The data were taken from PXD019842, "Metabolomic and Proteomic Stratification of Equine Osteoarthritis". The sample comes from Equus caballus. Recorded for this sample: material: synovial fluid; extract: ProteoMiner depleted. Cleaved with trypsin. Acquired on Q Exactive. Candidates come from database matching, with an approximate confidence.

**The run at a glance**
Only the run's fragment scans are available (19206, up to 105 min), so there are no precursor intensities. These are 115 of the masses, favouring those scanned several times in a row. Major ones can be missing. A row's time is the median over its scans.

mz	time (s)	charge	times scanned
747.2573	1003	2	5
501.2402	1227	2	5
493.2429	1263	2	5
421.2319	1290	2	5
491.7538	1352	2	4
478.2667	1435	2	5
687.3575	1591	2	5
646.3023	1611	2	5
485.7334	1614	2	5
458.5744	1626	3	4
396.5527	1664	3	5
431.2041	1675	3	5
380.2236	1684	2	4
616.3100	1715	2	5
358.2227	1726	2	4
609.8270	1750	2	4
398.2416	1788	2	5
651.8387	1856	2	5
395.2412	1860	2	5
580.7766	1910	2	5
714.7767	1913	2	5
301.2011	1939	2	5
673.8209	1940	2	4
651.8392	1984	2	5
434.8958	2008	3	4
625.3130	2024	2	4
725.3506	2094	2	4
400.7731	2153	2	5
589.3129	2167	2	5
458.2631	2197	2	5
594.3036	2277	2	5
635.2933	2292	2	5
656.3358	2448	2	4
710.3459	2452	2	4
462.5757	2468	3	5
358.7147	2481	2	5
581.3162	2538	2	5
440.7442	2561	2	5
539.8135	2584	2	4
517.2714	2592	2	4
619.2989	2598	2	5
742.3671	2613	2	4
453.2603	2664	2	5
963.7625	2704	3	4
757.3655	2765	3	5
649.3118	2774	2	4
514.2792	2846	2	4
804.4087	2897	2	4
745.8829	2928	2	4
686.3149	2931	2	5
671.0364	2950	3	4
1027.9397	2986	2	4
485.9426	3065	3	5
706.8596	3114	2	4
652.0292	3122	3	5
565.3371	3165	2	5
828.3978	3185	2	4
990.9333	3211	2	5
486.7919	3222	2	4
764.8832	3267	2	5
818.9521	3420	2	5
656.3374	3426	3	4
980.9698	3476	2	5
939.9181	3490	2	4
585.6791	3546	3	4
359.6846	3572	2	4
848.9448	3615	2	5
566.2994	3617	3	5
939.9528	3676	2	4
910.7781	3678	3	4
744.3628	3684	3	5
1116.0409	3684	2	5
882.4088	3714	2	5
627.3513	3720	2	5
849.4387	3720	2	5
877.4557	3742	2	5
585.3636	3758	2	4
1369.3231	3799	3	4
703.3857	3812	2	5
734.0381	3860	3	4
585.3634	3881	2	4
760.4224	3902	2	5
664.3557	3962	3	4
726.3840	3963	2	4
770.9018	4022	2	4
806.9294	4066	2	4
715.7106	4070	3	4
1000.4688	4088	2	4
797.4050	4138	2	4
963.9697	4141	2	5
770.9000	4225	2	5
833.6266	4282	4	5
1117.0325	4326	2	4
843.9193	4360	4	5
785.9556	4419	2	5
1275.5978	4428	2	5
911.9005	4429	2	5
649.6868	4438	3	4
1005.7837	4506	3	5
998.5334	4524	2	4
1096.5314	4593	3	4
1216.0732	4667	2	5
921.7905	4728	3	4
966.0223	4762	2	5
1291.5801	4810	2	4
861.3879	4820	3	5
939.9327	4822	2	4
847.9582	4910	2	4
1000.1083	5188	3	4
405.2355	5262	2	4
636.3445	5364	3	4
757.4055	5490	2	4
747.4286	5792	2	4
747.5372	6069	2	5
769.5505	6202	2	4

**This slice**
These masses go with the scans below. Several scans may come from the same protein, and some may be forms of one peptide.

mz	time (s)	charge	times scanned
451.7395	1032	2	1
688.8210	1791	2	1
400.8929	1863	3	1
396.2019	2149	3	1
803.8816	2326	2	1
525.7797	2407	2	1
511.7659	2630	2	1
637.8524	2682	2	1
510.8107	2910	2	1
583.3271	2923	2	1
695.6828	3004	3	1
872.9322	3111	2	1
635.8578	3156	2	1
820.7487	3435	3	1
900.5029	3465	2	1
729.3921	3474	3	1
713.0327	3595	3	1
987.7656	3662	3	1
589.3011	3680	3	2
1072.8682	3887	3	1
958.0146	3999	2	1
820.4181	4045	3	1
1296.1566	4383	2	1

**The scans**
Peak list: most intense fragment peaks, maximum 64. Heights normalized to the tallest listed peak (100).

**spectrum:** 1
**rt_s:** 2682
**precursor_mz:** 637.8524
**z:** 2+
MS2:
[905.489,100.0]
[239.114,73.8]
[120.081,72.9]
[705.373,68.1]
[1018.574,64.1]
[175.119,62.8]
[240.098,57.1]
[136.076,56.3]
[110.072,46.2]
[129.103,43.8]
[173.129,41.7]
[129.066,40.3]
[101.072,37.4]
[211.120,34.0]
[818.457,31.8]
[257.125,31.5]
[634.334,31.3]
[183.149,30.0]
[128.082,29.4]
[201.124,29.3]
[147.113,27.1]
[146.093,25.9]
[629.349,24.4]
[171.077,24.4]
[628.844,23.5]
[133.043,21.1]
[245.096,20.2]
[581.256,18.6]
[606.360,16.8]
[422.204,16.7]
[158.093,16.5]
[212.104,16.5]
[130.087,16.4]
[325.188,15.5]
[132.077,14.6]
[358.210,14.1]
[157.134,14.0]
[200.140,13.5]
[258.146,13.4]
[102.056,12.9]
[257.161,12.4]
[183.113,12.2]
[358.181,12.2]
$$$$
Labelled peaks: 175.119 is y(1), 634.334 is y(5), 705.373 is y(6), 818.457 is y(7), 905.489 is y(8), 1018.574 is y(9), 257.125 is b(2), 158.093 is y(1)-NH3, 257.161 is y(2)-NH3, 239.114 is b(2)-H2O, 240.098 is b(2)-NH3, 101.072 is a(1), 628.844 is parent-H2O++, 173.129 is internal-IS-CO, 183.113 is internal-IS-H2O, 201.124 is internal-IS, 629.349 is parent-H2O++ isotope
Sequences that fit:
* QQISLATQMVR (confidence 0.98)
Source protein: T-complex protein 1 subunit epsilon (CCT5, F6UH83)

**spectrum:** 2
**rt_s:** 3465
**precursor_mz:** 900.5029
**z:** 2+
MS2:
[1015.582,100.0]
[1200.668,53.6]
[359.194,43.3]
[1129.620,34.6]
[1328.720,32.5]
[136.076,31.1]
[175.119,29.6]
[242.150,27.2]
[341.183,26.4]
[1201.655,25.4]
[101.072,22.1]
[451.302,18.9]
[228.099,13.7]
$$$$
Labelled peaks: 175.119 is y(1), 1015.582 is y(9), 1129.620 is y(10), 1200.668 is y(11), 1328.720 is y(12), 359.194 is b(4), 341.183 is b(4)-H2O, 242.150 is internal-LQ, 101.072 is Q immonium
Sequences that fit:
* ISSALQANPSLTELSLR (confidence 0.90)
Source protein: Ribonuclease inhibitor (RNH1, A0A3Q2GW51)

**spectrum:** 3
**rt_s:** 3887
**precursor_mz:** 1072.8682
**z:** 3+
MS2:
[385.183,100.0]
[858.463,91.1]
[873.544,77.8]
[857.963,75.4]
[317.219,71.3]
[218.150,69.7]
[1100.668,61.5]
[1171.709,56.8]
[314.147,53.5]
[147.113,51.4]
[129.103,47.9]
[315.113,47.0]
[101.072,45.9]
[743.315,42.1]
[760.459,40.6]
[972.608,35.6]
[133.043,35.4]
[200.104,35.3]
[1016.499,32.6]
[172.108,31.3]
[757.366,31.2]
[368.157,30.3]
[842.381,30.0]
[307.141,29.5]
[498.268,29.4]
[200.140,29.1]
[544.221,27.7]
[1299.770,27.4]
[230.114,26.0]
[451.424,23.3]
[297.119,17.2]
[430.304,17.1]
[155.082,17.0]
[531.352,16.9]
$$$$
Labelled peaks: 147.113 is y(1), 218.150 is y(2), 317.219 is y(3), 430.304 is y(4), 531.352 is y(5), 760.459 is y(8), 873.544 is y(9), 972.608 is y(10), 1100.668 is y(11), 1171.709 is y(12), 1299.770 is y(13), 857.963 is y(17)++, 314.147 is b(3), 385.183 is b(4), 498.268 is b(5), 757.366 is b(7), 129.103 is y(1)-H2O, 200.140 is y(2)-H2O, 297.119 is b(3)-NH3, 368.157 is b(4)-NH3, 155.082 is internal-PG, 172.108 is internal-QA-CO, 200.104 is internal-QA, 230.114 is internal-TQ, 315.113 is internal-PGC[Carbamidomethyl], 544.221 is internal-PGC[Carbamidomethyl]TQ, 101.072 is Q immonium, 133.043 is C(cam) immonium, 858.463 is y(17)++ isotope
Sequences that fit:
* ANQAIQMAC[Carbamidomethyl]QSLGEPGC[Carbamidomethyl]TQAQVLSAATIVAK (confidence 0.99)
Source protein: Talin 1 (TLN1, A0A9L0T6A2)

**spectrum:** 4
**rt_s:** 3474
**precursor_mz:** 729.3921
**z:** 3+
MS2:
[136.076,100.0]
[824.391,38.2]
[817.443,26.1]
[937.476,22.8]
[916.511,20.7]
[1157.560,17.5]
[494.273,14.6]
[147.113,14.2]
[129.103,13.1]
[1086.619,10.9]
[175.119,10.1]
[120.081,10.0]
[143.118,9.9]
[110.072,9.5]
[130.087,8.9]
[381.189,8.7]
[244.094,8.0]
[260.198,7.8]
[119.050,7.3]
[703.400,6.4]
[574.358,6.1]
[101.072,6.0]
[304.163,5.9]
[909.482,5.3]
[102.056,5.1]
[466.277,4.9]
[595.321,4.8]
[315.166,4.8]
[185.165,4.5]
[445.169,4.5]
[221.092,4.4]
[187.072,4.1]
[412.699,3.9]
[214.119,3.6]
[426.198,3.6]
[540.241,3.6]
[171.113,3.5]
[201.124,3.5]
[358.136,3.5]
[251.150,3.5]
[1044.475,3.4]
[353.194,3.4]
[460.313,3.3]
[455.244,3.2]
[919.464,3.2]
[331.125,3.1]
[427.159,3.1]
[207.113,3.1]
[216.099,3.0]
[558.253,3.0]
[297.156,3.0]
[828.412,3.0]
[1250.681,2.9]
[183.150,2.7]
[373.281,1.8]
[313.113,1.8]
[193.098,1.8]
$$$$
Labelled peaks: 147.113 is y(1), 260.198 is y(2), 373.281 is y(3), 460.313 is y(4), 574.358 is y(5), 703.400 is y(6), 817.443 is y(7), 916.511 is y(8), 1086.619 is y(10), 381.189 is b(4), 494.273 is b(5), 595.321 is b(6), 824.391 is b(9), 412.699 is b(9)++, 937.476 is b(10), 1157.560 is b(12), 130.087 is y(1)-NH3, 919.464 is b(10)-H2O, 129.103 is a(2), 353.194 is a(4), 466.277 is a(5), 909.482 is a(10), 143.118 is internal-GI-CO, 171.113 is internal-GI, 193.098 is internal-YG-CO, 201.124 is internal-SL, 214.119 is internal-VN, 216.099 is internal-TGG, 221.092 is internal-YG, 244.094 is internal-NE, 251.150 is internal-HI, 297.156 is internal-NSL-H2O, 313.113 is internal-ENS-H2O, 315.166 is internal-NSL, 331.125 is internal-ENS, 358.136 is internal-NEN, 445.169 is internal-NENS, 102.056 is E immonium, 110.072 is H immonium, 136.076 is Y immonium
Sequences that fit:
* VGSHITGGDIYGIVNENSLIK (confidence 0.99)
Source protein: V-type proton ATPase catalytic subunit A (ATP6V1A, F6YBT5)

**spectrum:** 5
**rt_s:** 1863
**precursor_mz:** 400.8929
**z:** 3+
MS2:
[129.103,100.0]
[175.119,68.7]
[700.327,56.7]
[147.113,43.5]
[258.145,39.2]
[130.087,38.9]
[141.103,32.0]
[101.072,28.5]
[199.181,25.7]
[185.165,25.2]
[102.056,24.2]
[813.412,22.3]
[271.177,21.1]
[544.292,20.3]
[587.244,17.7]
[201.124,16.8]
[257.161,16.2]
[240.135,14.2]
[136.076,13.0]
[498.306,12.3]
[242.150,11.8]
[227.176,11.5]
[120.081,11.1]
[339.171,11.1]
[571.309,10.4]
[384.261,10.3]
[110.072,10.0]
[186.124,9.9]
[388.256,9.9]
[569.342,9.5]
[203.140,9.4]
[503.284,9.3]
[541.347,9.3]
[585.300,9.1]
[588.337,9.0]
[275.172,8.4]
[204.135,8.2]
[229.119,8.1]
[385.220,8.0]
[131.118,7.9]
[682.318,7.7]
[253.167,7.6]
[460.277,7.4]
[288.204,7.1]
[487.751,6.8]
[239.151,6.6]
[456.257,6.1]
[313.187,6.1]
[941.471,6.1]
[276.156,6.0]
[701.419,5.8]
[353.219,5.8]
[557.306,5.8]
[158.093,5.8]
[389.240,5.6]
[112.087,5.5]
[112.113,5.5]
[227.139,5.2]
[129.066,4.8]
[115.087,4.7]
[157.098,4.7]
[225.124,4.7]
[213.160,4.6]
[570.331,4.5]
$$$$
Labelled peaks: 147.113 is y(1), 275.172 is y(2), 388.256 is y(3), 503.284 is y(4), 487.751 is y(8)++, 544.292 is y(9)++, 227.176 is b(2), 498.306 is b(4), 569.342 is b(5), 813.412 is b(7), 129.103 is y(1)-H2O, 130.087 is y(1)-NH3, 257.161 is y(2)-H2O, 258.145 is y(2)-NH3, 199.181 is a(2), 541.347 is a(5), 385.220 is internal-LRD, 456.257 is internal-LRDA, 101.072 is Q immonium, 102.056 is E immonium, 112.087 is R-NH3 immonium
Sequences that fit:
* LLRDAEDLQK (confidence 0.99)
Source protein: Apolipoprotein E (APOE, F6VBP9)

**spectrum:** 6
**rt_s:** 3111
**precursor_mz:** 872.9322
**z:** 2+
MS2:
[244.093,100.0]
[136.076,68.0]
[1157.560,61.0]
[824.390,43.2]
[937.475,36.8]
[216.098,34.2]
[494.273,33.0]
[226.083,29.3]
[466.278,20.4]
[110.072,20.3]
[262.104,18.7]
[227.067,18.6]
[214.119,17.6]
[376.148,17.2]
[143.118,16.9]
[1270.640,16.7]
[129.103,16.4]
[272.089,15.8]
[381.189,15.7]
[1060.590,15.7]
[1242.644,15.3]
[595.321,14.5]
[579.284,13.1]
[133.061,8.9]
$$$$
Against scan 4, this peptide measures about 441.30 Da lighter. Recurring here: scan 4's b(4), b(5), b(6), b(9), b(10) and b(12). Shifted by that mass: scan 4's y(7) to 376.148 (y(3) here).
Labelled peaks: 133.061 is y(1), 262.104 is y(2), 376.148 is y(3), 381.189 is b(4), 494.273 is b(5), 595.321 is b(6), 824.390 is b(9), 937.475 is b(10), 1157.560 is b(12), 579.284 is b(12)++, 1270.640 is b(13), 244.093 is y(2)-H2O, 129.103 is a(2), 466.278 is a(5), 1242.644 is a(13), 214.119 is internal-VN, 216.098 is internal-TGG, 110.072 is H immonium, 136.076 is Y immonium
Sequences that fit:
* VGSHITGGDIYGIVNEN (confidence 0.99)
Source protein: V-type proton ATPase catalytic subunit A (ATP6V1A, F6YBT5)

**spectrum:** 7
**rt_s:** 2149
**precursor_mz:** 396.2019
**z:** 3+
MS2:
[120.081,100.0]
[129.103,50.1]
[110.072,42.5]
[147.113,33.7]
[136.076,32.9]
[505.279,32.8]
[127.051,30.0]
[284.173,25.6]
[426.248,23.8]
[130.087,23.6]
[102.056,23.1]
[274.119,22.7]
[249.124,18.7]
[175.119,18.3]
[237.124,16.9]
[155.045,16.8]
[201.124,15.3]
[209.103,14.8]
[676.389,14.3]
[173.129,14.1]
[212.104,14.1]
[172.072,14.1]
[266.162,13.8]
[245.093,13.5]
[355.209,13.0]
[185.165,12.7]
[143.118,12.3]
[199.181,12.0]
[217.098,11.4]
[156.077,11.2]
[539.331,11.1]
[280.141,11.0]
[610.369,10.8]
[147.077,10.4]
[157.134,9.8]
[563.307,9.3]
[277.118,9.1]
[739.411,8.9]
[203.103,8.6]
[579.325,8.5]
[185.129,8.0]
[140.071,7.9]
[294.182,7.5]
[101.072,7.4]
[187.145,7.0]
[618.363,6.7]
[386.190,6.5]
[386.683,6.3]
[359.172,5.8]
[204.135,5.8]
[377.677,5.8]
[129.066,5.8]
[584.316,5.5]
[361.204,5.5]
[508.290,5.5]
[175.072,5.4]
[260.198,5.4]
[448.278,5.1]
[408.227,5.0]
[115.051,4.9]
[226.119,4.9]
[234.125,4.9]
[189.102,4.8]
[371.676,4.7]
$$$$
Labelled peaks: 147.113 is y(1), 284.173 is y(2), 355.209 is y(3), 426.248 is y(4), 539.331 is y(5), 610.369 is y(6), 739.411 is y(7), 172.072 is b(2), 129.103 is y(1)-H2O, 130.087 is y(1)-NH3, 266.162 is y(2)-H2O, 361.204 is y(7)-H2O++, 155.045 is b(2)-NH3, 280.141 is internal-AAH, 102.056 is E immonium, 110.072 is H immonium, 120.081 is F immonium
Sequences that fit:
* GNFEEALAAHK (confidence 0.99)
Source protein: Protein disulfide-isomerase (P4HB, F7B821)

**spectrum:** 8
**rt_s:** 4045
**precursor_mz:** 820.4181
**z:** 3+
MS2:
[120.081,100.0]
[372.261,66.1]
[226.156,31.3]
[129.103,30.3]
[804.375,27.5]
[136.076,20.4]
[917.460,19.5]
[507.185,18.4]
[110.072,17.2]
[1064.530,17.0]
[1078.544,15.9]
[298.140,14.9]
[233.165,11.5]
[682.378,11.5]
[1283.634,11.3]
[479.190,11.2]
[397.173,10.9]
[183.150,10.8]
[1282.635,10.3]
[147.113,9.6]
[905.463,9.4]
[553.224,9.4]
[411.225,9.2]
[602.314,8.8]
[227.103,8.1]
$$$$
Labelled peaks: 147.113 is y(1), 372.261 is y(3), 602.314 is y(5), 804.375 is y(7), 917.460 is y(8), 1064.530 is y(9), 411.225 is b(4), 682.378 is b(7), 1078.544 is b(11), 1282.635 is b(13), 129.103 is y(1)-H2O, 183.150 is a(2), 226.156 is internal-PK, 227.103 is internal-PE, 298.140 is internal-PEA, 397.173 is internal-PPSD, 120.081 is F immonium, 1283.634 is b(13) isotope
Sequences that fit:
* IPEALTGPPSDFGLFLSDDDPKK (confidence 0.90)
Source protein: Talin 1 (TLN1, A0A9L0T6A2)

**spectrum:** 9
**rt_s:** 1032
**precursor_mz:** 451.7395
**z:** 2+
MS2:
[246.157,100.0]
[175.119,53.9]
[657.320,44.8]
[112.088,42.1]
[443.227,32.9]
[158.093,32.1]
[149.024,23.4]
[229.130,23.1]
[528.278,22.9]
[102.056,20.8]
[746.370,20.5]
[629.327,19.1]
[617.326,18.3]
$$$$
Labelled peaks: 175.119 is y(1), 246.157 is y(2), 617.326 is y(5), 746.370 is y(6), 528.278 is b(4), 657.320 is b(5), 158.093 is y(1)-NH3, 229.130 is y(2)-NH3, 629.327 is a(5), 443.227 is parent-NH3++, 102.056 is E immonium, 112.088 is R-NH3 immonium
Sequences that fit:
* RELEEAR (confidence 0.99)
Source protein: Talin 1 (TLN1, A0A9L0T6A2)

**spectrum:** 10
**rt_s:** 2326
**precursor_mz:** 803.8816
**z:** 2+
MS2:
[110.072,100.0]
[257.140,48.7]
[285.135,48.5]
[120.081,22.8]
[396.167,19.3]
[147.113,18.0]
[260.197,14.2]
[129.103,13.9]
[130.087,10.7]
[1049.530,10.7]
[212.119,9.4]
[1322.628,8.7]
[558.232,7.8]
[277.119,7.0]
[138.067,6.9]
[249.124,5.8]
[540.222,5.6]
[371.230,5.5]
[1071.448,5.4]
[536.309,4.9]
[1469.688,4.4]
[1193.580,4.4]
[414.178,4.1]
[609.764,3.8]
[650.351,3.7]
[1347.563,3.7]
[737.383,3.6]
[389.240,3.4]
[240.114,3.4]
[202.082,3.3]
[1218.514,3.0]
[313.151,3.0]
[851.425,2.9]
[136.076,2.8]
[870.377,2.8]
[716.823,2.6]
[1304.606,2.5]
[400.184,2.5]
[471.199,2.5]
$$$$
Labelled peaks: 147.113 is y(1), 260.197 is y(2), 389.240 is y(3), 536.309 is y(4), 650.351 is y(5), 737.383 is y(6), 851.425 is y(7), 1049.530 is y(9), 1193.580 is y(11), 1322.628 is y(12), 1469.688 is y(13), 285.135 is b(2), 414.178 is b(3), 471.199 is b(4), 558.232 is b(5), 870.377 is b(8), 1071.448 is b(10), 1218.514 is b(11), 609.764 is b(11)++, 1347.563 is b(12), 129.103 is y(1)-H2O, 130.087 is y(1)-NH3, 371.230 is y(3)-H2O, 1304.606 is y(12)-H2O, 396.167 is b(3)-H2O, 540.222 is b(5)-H2O, 257.140 is a(2), 202.082 is internal-NS, 249.124 is internal-FE-CO, 277.119 is internal-FE, 313.151 is internal-PTN, 400.184 is internal-SPTN, 110.072 is H immonium, 120.081 is F immonium
Sequences that fit:
* HFEGSPTNSNFELK (confidence 0.99)
Source protein: Prostaglandin reductase 1 (PTGR1, A0A9L0S2F1)

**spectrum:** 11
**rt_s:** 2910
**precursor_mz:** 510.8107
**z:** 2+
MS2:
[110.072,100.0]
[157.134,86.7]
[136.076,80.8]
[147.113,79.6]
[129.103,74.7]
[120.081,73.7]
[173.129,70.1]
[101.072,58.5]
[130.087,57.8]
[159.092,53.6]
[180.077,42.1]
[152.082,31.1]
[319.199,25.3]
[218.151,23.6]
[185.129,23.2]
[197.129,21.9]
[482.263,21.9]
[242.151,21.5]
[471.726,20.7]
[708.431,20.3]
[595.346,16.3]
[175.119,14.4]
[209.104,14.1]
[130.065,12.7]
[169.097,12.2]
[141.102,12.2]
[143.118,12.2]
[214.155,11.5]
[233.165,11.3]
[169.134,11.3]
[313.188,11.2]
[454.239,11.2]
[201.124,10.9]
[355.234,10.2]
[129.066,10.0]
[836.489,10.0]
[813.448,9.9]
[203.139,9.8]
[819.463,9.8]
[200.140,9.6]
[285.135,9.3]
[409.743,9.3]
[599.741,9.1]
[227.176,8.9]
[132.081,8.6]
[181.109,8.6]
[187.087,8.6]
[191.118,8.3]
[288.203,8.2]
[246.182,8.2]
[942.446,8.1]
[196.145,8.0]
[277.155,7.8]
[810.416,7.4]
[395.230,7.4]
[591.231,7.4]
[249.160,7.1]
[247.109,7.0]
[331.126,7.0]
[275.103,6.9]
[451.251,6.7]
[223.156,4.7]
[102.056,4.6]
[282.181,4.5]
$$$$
Labelled peaks: 147.113 is y(1), 218.151 is y(2), 319.199 is y(3), 482.263 is y(4), 595.346 is y(5), 708.431 is y(6), 836.489 is y(7), 185.129 is b(2), 313.188 is b(3), 129.103 is y(1)-H2O, 130.087 is y(1)-NH3, 200.140 is y(2)-H2O, 201.124 is y(2)-NH3, 819.463 is y(7)-NH3, 409.743 is y(7)-H2O++, 157.134 is a(2), 355.234 is internal-LQL, 101.072 is Q immonium, 136.076 is Y immonium
Sequences that fit:
* ALQLLYTAK (confidence 0.99)
Source protein: Talin 1 (TLN1, A0A9L0T6A2)

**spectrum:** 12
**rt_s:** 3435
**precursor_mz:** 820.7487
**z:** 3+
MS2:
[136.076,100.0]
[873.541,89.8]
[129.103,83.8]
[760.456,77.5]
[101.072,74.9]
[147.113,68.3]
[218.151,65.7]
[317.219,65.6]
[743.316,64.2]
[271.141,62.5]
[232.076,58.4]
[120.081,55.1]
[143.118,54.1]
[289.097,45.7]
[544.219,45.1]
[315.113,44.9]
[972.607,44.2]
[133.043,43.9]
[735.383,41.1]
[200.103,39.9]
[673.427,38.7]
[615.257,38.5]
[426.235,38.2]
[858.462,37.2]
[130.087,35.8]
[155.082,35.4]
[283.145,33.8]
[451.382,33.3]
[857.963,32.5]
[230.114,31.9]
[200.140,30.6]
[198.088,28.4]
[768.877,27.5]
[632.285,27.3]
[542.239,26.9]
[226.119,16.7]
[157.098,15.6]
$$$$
Compared with scan 3, the neutral mass is about 756.36 Da lighter. The peaks in common include scan 3's y(1), y(2), y(3), y(8), y(9), y(10) and y(17)++.
Labelled peaks: 147.113 is y(1), 218.151 is y(2), 317.219 is y(3), 673.427 is y(7), 760.456 is y(8), 873.541 is y(9), 972.607 is y(10), 857.963 is y(17)++, 232.076 is b(2), 129.103 is y(1)-H2O, 130.087 is y(1)-NH3, 200.140 is y(2)-H2O, 542.239 is b(5)-H2O, 230.114 is internal-SAA, 315.113 is internal-PGC[Carbamidomethyl], 544.219 is internal-PGC[Carbamidomethyl]TQ, 615.257 is internal-PGC[Carbamidomethyl]TQA, 101.072 is Q immonium, 133.043 is C(cam) immonium, 858.462 is y(17)++ isotope
Sequences that fit:
* AC[Carbamidomethyl]QSLGEPGC[Carbamidomethyl]TQAQVLSAATIVAK (confidence 0.90)
Source protein: Talin 1 (TLN1, A0A9L0T6A2)

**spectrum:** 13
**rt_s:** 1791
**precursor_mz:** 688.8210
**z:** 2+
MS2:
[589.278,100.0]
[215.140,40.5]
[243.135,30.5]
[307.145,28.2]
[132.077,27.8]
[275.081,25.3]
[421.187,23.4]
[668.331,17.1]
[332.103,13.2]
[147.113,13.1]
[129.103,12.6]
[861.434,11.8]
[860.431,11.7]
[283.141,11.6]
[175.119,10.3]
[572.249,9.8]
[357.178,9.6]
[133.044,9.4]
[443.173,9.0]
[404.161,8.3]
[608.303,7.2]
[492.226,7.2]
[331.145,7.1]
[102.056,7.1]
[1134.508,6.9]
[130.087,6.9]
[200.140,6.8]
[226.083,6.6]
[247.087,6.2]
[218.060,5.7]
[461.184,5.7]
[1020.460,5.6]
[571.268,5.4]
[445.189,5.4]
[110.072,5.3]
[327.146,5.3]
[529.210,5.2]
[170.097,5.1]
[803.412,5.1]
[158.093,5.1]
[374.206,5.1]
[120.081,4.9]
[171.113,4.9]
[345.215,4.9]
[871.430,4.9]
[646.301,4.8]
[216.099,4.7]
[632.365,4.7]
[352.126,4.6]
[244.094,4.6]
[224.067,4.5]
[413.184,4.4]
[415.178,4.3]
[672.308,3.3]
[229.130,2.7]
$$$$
Labelled peaks: 147.113 is y(1), 307.145 is y(2), 421.187 is y(3), 492.226 is y(4), 589.278 is y(5), 803.412 is y(7), 860.431 is y(8), 1020.460 is y(9), 1134.508 is y(10), 243.135 is b(2), 357.178 is b(3), 129.103 is y(1)-H2O, 130.087 is y(1)-NH3, 404.161 is y(3)-NH3, 572.249 is y(5)-NH3, 215.140 is a(2), 171.113 is internal-GL, 216.099 is internal-EN-CO, 218.060 is internal-C[Carbamidomethyl]G, 226.083 is internal-EN-H2O, 244.094 is internal-EN, 247.087 is internal-NC[Carbamidomethyl]-CO, 275.081 is internal-NC[Carbamidomethyl], 283.141 is internal-PAN, 331.145 is internal-C[Carbamidomethyl]GL, 332.103 is internal-NC[Carbamidomethyl]G, 443.173 is internal-PANC[Carbamidomethyl], 445.189 is internal-NC[Carbamidomethyl]GL, 102.056 is E immonium, 133.044 is C(cam) immonium, 861.434 is y(8) isotope
Sequences that fit:
* LENC[Carbamidomethyl]GLTPANC[Carbamidomethyl]K (confidence 0.99)
Source protein: Ribonuclease inhibitor (RNH1, A0A3Q2GW51)

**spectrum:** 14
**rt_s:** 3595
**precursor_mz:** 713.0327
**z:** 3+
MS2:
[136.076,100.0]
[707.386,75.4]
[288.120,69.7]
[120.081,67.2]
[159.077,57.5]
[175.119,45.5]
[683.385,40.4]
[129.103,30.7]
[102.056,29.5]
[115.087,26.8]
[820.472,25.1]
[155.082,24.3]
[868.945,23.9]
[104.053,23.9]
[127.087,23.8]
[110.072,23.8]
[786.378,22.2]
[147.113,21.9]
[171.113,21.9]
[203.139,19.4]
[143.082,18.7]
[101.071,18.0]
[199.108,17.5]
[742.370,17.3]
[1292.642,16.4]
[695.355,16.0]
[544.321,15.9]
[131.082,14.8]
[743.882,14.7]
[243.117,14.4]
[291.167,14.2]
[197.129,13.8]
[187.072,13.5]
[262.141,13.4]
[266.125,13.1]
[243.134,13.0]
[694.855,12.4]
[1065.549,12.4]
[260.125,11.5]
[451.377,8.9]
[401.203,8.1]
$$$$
Labelled peaks: 175.119 is y(1), 544.321 is y(4), 707.386 is y(5), 820.472 is y(6), 1065.549 is y(8), 694.855 is y(11)++, 868.945 is y(15)++, 159.077 is b(2), 288.120 is b(3), 401.203 is b(4), 131.082 is a(2), 260.125 is a(3), 127.087 is internal-PG-CO, 155.082 is internal-PG, 187.072 is internal-GE, 243.134 is internal-EL, 101.071 is Q immonium, 102.056 is E immonium, 104.053 is M immonium, 136.076 is Y immonium, 695.355 is y(11)++ isotope
Sequences that fit:
* TGELPPGPPPENMIYQQLR (confidence 0.99)
Source protein: Prostaglandin reductase 1 (PTGR1, A0A9L0S2F1)

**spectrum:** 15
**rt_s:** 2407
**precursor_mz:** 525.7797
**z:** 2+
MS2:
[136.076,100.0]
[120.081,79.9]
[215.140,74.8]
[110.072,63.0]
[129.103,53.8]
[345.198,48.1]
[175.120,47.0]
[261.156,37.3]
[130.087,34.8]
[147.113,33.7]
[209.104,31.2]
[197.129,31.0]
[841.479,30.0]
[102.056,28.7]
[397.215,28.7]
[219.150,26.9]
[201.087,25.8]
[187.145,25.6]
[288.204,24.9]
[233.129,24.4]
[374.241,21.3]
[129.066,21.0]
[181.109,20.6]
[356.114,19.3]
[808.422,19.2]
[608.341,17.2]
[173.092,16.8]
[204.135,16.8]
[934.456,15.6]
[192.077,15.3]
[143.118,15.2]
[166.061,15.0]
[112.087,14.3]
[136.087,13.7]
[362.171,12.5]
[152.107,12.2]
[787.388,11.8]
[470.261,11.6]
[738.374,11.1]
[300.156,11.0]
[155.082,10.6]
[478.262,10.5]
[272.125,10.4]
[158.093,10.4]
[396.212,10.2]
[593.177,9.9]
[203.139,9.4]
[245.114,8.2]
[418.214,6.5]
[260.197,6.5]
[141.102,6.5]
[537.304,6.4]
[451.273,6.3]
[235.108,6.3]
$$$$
Labelled peaks: 147.113 is y(1), 204.135 is y(2), 261.156 is y(3), 374.241 is y(4), 537.304 is y(5), 608.341 is y(6), 808.422 is y(8), 129.103 is y(1)-H2O, 130.087 is y(1)-NH3, 102.056 is a(1), 215.140 is a(2), 272.125 is internal-AEA, 136.076 is Y immonium
Sequences that fit:
* EIAEAYLGGK (confidence 0.98)
Source protein: a variant or close relative of Heat shock cognate 71 kDa protein (HSPA8, A2Q0Z1)

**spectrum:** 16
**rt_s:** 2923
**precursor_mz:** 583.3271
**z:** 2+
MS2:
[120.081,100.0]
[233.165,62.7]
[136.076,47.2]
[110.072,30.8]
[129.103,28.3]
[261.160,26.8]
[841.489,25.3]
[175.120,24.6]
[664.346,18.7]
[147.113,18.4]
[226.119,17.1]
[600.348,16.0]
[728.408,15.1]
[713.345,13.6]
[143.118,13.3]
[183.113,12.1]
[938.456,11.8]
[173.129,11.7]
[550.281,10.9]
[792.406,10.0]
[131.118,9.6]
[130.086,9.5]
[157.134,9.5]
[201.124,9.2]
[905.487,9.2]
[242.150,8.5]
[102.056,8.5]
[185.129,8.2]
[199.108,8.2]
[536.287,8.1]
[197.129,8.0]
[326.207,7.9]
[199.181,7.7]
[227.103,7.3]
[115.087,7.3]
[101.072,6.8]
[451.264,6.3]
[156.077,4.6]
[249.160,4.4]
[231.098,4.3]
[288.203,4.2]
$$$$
Labelled peaks: 175.120 is y(1), 288.203 is y(2), 536.287 is y(4), 664.346 is y(5), 792.406 is y(6), 905.487 is y(7), 261.160 is b(2), 600.348 is y(5)-CH4SO, 728.408 is y(6)-CH4SO, 841.489 is y(7)-CH4SO, 233.165 is a(2), 101.072 is Q immonium, 120.081 is F immonium
Sequences that fit:
* FLLQQTM[Oxidation]LR (confidence 0.99)
Source protein: Lactoylglutathione lyase (GLO1, A0A9L0SSM0)

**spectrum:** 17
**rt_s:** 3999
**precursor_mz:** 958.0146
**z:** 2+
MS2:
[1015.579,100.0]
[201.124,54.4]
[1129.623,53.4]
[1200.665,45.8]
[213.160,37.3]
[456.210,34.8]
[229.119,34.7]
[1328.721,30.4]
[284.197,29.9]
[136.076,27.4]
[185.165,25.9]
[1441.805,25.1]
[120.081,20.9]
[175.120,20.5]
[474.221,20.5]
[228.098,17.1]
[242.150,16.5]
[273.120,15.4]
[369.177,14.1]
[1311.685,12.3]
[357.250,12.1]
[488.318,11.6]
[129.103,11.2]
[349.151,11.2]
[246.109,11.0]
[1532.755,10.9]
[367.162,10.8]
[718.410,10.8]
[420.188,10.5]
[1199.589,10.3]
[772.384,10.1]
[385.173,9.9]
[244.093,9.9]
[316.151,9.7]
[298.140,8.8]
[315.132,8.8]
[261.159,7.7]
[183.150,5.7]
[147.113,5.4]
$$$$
Against scan 2, this peptide measures about 115.02 Da heavier. Shared peaks include that scan's y(1), y(9), y(10), y(11) and y(12). Moved by the same mass: scan 2's b(4) to 474.221 (b(5) here).
Labelled peaks: 175.120 is y(1), 488.318 is y(4), 718.410 is y(6), 1015.579 is y(9), 1129.623 is y(10), 1200.665 is y(11), 1328.721 is y(12), 1441.805 is y(13), 229.119 is b(2), 316.151 is b(3), 474.221 is b(5), 1311.685 is y(12)-NH3, 298.140 is b(3)-H2O, 385.173 is b(4)-H2O, 456.210 is b(5)-H2O, 201.124 is a(2), 228.098 is internal-SSA-H2O, 242.150 is internal-LQ, 246.109 is internal-SSA
Sequences that fit:
* DISSALQANPSLTELSLR (confidence 0.99)
Source protein: Ribonuclease inhibitor (RNH1, A0A3Q2GW51)

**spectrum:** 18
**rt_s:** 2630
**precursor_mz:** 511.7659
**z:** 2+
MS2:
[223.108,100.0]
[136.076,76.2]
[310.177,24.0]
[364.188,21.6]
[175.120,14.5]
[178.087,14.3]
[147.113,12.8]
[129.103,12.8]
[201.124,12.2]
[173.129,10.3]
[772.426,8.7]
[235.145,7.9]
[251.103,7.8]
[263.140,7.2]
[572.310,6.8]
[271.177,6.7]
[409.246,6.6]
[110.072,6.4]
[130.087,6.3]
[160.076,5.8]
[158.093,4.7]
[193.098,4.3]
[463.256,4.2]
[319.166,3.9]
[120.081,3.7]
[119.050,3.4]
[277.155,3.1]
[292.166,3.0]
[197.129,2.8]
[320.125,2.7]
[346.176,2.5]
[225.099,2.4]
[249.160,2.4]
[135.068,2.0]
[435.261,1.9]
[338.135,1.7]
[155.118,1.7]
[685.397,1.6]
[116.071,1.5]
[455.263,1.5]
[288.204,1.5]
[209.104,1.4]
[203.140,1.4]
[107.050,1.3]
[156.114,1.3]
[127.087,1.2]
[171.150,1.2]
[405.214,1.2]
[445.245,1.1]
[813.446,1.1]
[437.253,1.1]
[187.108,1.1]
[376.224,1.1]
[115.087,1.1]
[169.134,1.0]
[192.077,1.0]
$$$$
Labelled peaks: 147.113 is y(1), 310.177 is y(2), 409.246 is y(3), 572.310 is y(4), 685.397 is y(5), 772.426 is y(6), 251.103 is b(2), 338.135 is b(3), 129.103 is y(1)-H2O, 130.087 is y(1)-NH3, 292.166 is y(2)-H2O, 320.125 is b(3)-H2O, 223.108 is a(2), 173.129 is internal-SI-CO, 201.124 is internal-SI, 235.145 is internal-YV-CO, 249.160 is internal-IY-CO, 263.140 is internal-YV, 277.155 is internal-IY, 346.176 is internal-YSI-H2O, 364.188 is internal-YSI, 376.224 is internal-IYV, 463.256 is internal-SIYV, 136.076 is Y immonium
Sequences that fit:
* SYSIYVYK (confidence 0.99)
Source protein: a variant or close relative of Histone H2B (H2AC8, A0A9L0R2L2)

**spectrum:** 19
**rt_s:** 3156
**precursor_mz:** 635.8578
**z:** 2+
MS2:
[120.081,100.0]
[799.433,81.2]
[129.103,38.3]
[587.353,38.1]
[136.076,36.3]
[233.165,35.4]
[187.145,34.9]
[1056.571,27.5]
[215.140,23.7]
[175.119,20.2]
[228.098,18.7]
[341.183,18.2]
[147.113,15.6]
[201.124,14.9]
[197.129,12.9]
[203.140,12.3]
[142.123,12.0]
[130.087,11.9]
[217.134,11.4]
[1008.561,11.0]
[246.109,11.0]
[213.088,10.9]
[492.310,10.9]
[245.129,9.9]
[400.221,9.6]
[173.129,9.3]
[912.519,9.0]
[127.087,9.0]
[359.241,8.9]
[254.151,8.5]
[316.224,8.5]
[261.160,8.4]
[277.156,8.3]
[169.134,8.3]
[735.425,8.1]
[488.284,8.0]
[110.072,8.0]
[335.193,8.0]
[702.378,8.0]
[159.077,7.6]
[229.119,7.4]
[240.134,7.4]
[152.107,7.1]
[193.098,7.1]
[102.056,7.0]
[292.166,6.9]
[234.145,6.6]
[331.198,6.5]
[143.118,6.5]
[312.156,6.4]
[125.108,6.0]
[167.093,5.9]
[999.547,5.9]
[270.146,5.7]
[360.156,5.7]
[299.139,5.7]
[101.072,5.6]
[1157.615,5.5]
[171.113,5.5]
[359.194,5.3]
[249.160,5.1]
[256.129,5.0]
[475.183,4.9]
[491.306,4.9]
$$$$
Labelled peaks: 175.119 is y(1), 359.241 is y(3), 488.284 is y(4), 587.353 is y(5), 702.378 is y(6), 799.433 is y(7), 400.221 is y(7)++, 912.519 is y(8), 999.547 is y(9), 1056.571 is y(10), 1157.615 is y(11), 215.140 is b(2), 359.194 is b(4), 197.129 is b(2)-H2O, 254.151 is b(3)-H2O, 341.183 is b(4)-H2O, 187.145 is a(2), 331.198 is a(4), 228.098 is internal-TGS-H2O, 246.109 is internal-TGS, 312.156 is internal-PDV, 102.056 is E immonium
Sequences that fit:
* LTGSLPDVEALR (confidence 0.99)
Source protein: Probable E3 ubiquitin-protein ligase HERC4 (HERC4, F6QI34)

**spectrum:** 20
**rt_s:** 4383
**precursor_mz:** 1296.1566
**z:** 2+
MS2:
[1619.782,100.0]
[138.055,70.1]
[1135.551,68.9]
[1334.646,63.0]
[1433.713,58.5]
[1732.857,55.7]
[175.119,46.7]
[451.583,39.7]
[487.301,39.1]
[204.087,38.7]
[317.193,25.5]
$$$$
Labelled peaks: 175.119 is y(1), 317.193 is y(3), 487.301 is y(5), 1135.551 is y(11), 1334.646 is y(13), 1433.713 is y(14), 1619.782 is y(16), 1732.857 is y(17)
Sequences that fit:
* AVSSAMAQLLGEVAQGNENYAGIAAR (confidence 0.90)
Source protein: Talin 1 (TLN1, A0A9L0T6A2)

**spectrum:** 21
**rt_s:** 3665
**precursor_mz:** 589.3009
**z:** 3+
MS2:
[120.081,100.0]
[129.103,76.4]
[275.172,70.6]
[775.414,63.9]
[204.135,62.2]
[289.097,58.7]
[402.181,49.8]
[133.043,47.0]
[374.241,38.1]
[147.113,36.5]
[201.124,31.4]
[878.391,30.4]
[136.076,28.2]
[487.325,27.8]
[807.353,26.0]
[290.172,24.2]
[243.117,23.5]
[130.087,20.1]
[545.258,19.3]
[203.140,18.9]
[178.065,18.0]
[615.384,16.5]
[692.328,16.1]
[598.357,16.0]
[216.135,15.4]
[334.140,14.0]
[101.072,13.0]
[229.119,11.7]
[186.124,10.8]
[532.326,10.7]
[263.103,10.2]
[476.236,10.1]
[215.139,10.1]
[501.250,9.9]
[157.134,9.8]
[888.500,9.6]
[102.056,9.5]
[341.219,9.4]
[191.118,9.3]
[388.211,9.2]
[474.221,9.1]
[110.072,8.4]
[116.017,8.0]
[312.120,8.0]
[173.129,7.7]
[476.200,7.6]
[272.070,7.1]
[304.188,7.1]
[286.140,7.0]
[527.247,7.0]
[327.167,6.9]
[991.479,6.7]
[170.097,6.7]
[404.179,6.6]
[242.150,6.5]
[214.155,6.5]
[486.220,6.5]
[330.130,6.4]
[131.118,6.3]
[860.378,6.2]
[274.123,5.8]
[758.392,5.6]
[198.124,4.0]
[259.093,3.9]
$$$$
Labelled peaks: 147.113 is y(1), 204.135 is y(2), 275.172 is y(3), 374.241 is y(4), 487.325 is y(5), 615.384 is y(6), 775.414 is y(7), 388.211 is y(7)++, 888.500 is y(8), 216.135 is b(2), 474.221 is b(4), 545.258 is b(5), 692.328 is b(6), 807.353 is b(7), 404.179 is b(7)++, 878.391 is b(8), 991.479 is b(9), 129.103 is y(1)-H2O, 130.087 is y(1)-NH3, 186.124 is y(2)-H2O, 598.357 is y(6)-NH3, 758.392 is y(7)-NH3, 198.124 is b(2)-H2O, 327.167 is b(3)-H2O, 527.247 is b(5)-H2O, 860.378 is b(8)-H2O, 214.155 is internal-QL-CO, 242.150 is internal-QL, 259.093 is internal-EE, 263.103 is internal-FD, 274.123 is internal-IC[Carbamidomethyl], 289.097 is internal-C[Carbamidomethyl]Q, 312.120 is internal-EEA-H2O, 330.130 is internal-EEA, 334.140 is internal-AFD, 341.219 is internal-QLV, 402.181 is internal-IC[Carbamidomethyl]Q, 501.250 is internal-C[Carbamidomethyl]QLV, 101.072 is Q immonium, 102.056 is E immonium, 120.081 is F immonium, 133.043 is C(cam) immonium
Sequences that fit:
* SKEEAFDAIC[Carbamidomethyl]QLVAGK (confidence 0.99)
Source protein: Tubulin polymerization-promoting protein family member 3 (TPPP3, A0A9L0T629)

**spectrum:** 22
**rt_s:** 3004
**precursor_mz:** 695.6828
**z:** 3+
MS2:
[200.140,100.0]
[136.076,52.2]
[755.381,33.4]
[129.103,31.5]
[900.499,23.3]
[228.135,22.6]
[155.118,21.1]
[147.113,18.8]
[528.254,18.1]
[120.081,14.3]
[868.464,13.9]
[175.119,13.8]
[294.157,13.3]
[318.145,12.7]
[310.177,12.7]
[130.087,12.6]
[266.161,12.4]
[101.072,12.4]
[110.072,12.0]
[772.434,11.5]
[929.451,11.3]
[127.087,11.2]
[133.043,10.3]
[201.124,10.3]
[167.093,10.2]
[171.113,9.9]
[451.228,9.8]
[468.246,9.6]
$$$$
Labelled peaks: 147.113 is y(1), 310.177 is y(2), 468.246 is y(4), 929.451 is y(17)++, 228.135 is b(2), 755.381 is b(7), 868.464 is b(8), 129.103 is y(1)-H2O, 130.087 is y(1)-NH3, 200.140 is a(2), 101.072 is Q immonium, 136.076 is Y immonium
Sequences that fit:
* [Carbamidomethyl]-GIAGRQDILDDSGYVSAYK (confidence 0.35)
Source protein: Tubulin polymerization-promoting protein family member 3 (TPPP3, A0A9L0T629), if the peptide is right

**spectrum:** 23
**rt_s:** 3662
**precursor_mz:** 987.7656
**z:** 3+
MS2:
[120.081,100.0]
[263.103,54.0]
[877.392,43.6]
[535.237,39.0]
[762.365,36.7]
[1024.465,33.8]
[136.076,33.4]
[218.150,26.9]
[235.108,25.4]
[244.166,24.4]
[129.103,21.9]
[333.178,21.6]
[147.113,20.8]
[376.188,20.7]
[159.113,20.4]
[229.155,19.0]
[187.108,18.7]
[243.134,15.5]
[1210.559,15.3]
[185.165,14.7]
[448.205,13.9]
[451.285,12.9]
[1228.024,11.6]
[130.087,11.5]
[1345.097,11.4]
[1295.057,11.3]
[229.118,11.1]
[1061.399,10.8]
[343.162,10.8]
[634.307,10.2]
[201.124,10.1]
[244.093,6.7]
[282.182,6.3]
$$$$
Labelled peaks: 147.113 is y(1), 218.150 is y(2), 333.178 is y(3), 448.205 is y(4), 535.237 is y(5), 634.307 is y(6), 762.365 is y(8), 877.392 is y(9), 1024.465 is y(10), 1210.559 is y(12), 263.103 is b(2), 376.188 is b(3), 129.103 is y(1)-H2O, 130.087 is y(1)-NH3, 201.124 is y(2)-NH3, 235.108 is a(2), 159.113 is internal-SV-CO, 187.108 is internal-SV, 229.118 is internal-DL, 243.134 is internal-LE, 244.093 is internal-N[Deamidated]GA, 343.162 is internal-N[Deamidated]GAV, 120.081 is F immonium, 136.076 is Y immonium
Sequences that fit:
* FDLESDTYC[Carbamidomethyl]RYDSVSVFN[Deamidated]GAVSDDAK (confidence 0.90)
Source protein: Procollagen C-endopeptidase enhancer (PCOLCE, F6WZ69)

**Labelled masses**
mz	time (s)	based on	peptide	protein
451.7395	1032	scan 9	RELEEAR	TLN1
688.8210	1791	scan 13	LENC[Carbamidomethyl]GLTPANC[Carbamidomethyl]K	RNH1
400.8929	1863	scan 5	LLRDAEDLQK	APOE
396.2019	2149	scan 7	GNFEEALAAHK	P4HB
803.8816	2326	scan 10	HFEGSPTNSNFELK	PTGR1
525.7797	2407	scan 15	EIAEAYLGGK	a variant or close relative of HSPA8
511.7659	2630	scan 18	SYSIYVYK	a variant or close relative of H2AC8
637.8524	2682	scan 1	QQISLATQMVR	CCT5
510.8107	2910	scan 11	ALQLLYTAK	TLN1
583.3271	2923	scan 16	FLLQQTM[Oxidation]LR	GLO1
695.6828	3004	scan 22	[Carbamidomethyl]-GIAGRQDILDDSGYVSAYK (only a guess)	TPPP3, if the peptide is right
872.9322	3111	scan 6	VGSHITGGDIYGIVNEN	ATP6V1A
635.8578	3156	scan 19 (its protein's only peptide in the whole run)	LTGSLPDVEALR	HERC4 (rests on one peptide)
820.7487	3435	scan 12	AC[Carbamidomethyl]QSLGEPGC[Carbamidomethyl]TQAQVLSAATIVAK	TLN1
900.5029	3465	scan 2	ISSALQANPSLTELSLR	RNH1
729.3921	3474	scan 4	VGSHITGGDIYGIVNENSLIK	ATP6V1A
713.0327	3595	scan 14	TGELPPGPPPENMIYQQLR	PTGR1
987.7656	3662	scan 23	FDLESDTYC[Carbamidomethyl]RYDSVSVFN[Deamidated]GAVSDDAK	PCOLCE
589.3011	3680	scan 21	SKEEAFDAIC[Carbamidomethyl]QLVAGK	TPPP3
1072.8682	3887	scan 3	ANQAIQMAC[Carbamidomethyl]QSLGEPGC[Carbamidomethyl]TQAQVLSAATIVAK	TLN1
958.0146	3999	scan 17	DISSALQANPSLTELSLR	RNH1
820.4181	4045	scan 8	IPEALTGPPSDFGLFLSDDDPKK	TLN1
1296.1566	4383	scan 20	AVSSAMAQLLGEVAQGNENYAGIAAR	TLN1

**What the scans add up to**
- Scans 2, 13 and 17: 3 peptides of Ribonuclease inhibitor (RNH1, A0A3Q2GW51). These scans cover residues 269-286 and 428-439 of its 683 residues.
- Scans 3, 8, 9, 11, 12 and 20: 6 peptides of Talin 1 (TLN1, A0A9L0T6A2). These scans cover residues 36-58, 1097-1122, 1470-1500, 1772-1780 and 2616-2622 of its 2644 residues.
- Scans 4 and 6: 2 peptides of V-type proton ATPase catalytic subunit A (ATP6V1A, F6YBT5). These scans cover residues 136-156 of its 610 residues.
- Scans 10 and 14: 2 peptides of Prostaglandin reductase 1 (PTGR1, A0A9L0S2F1). These scans cover residues 12-25 and 248-266 of its 329 residues.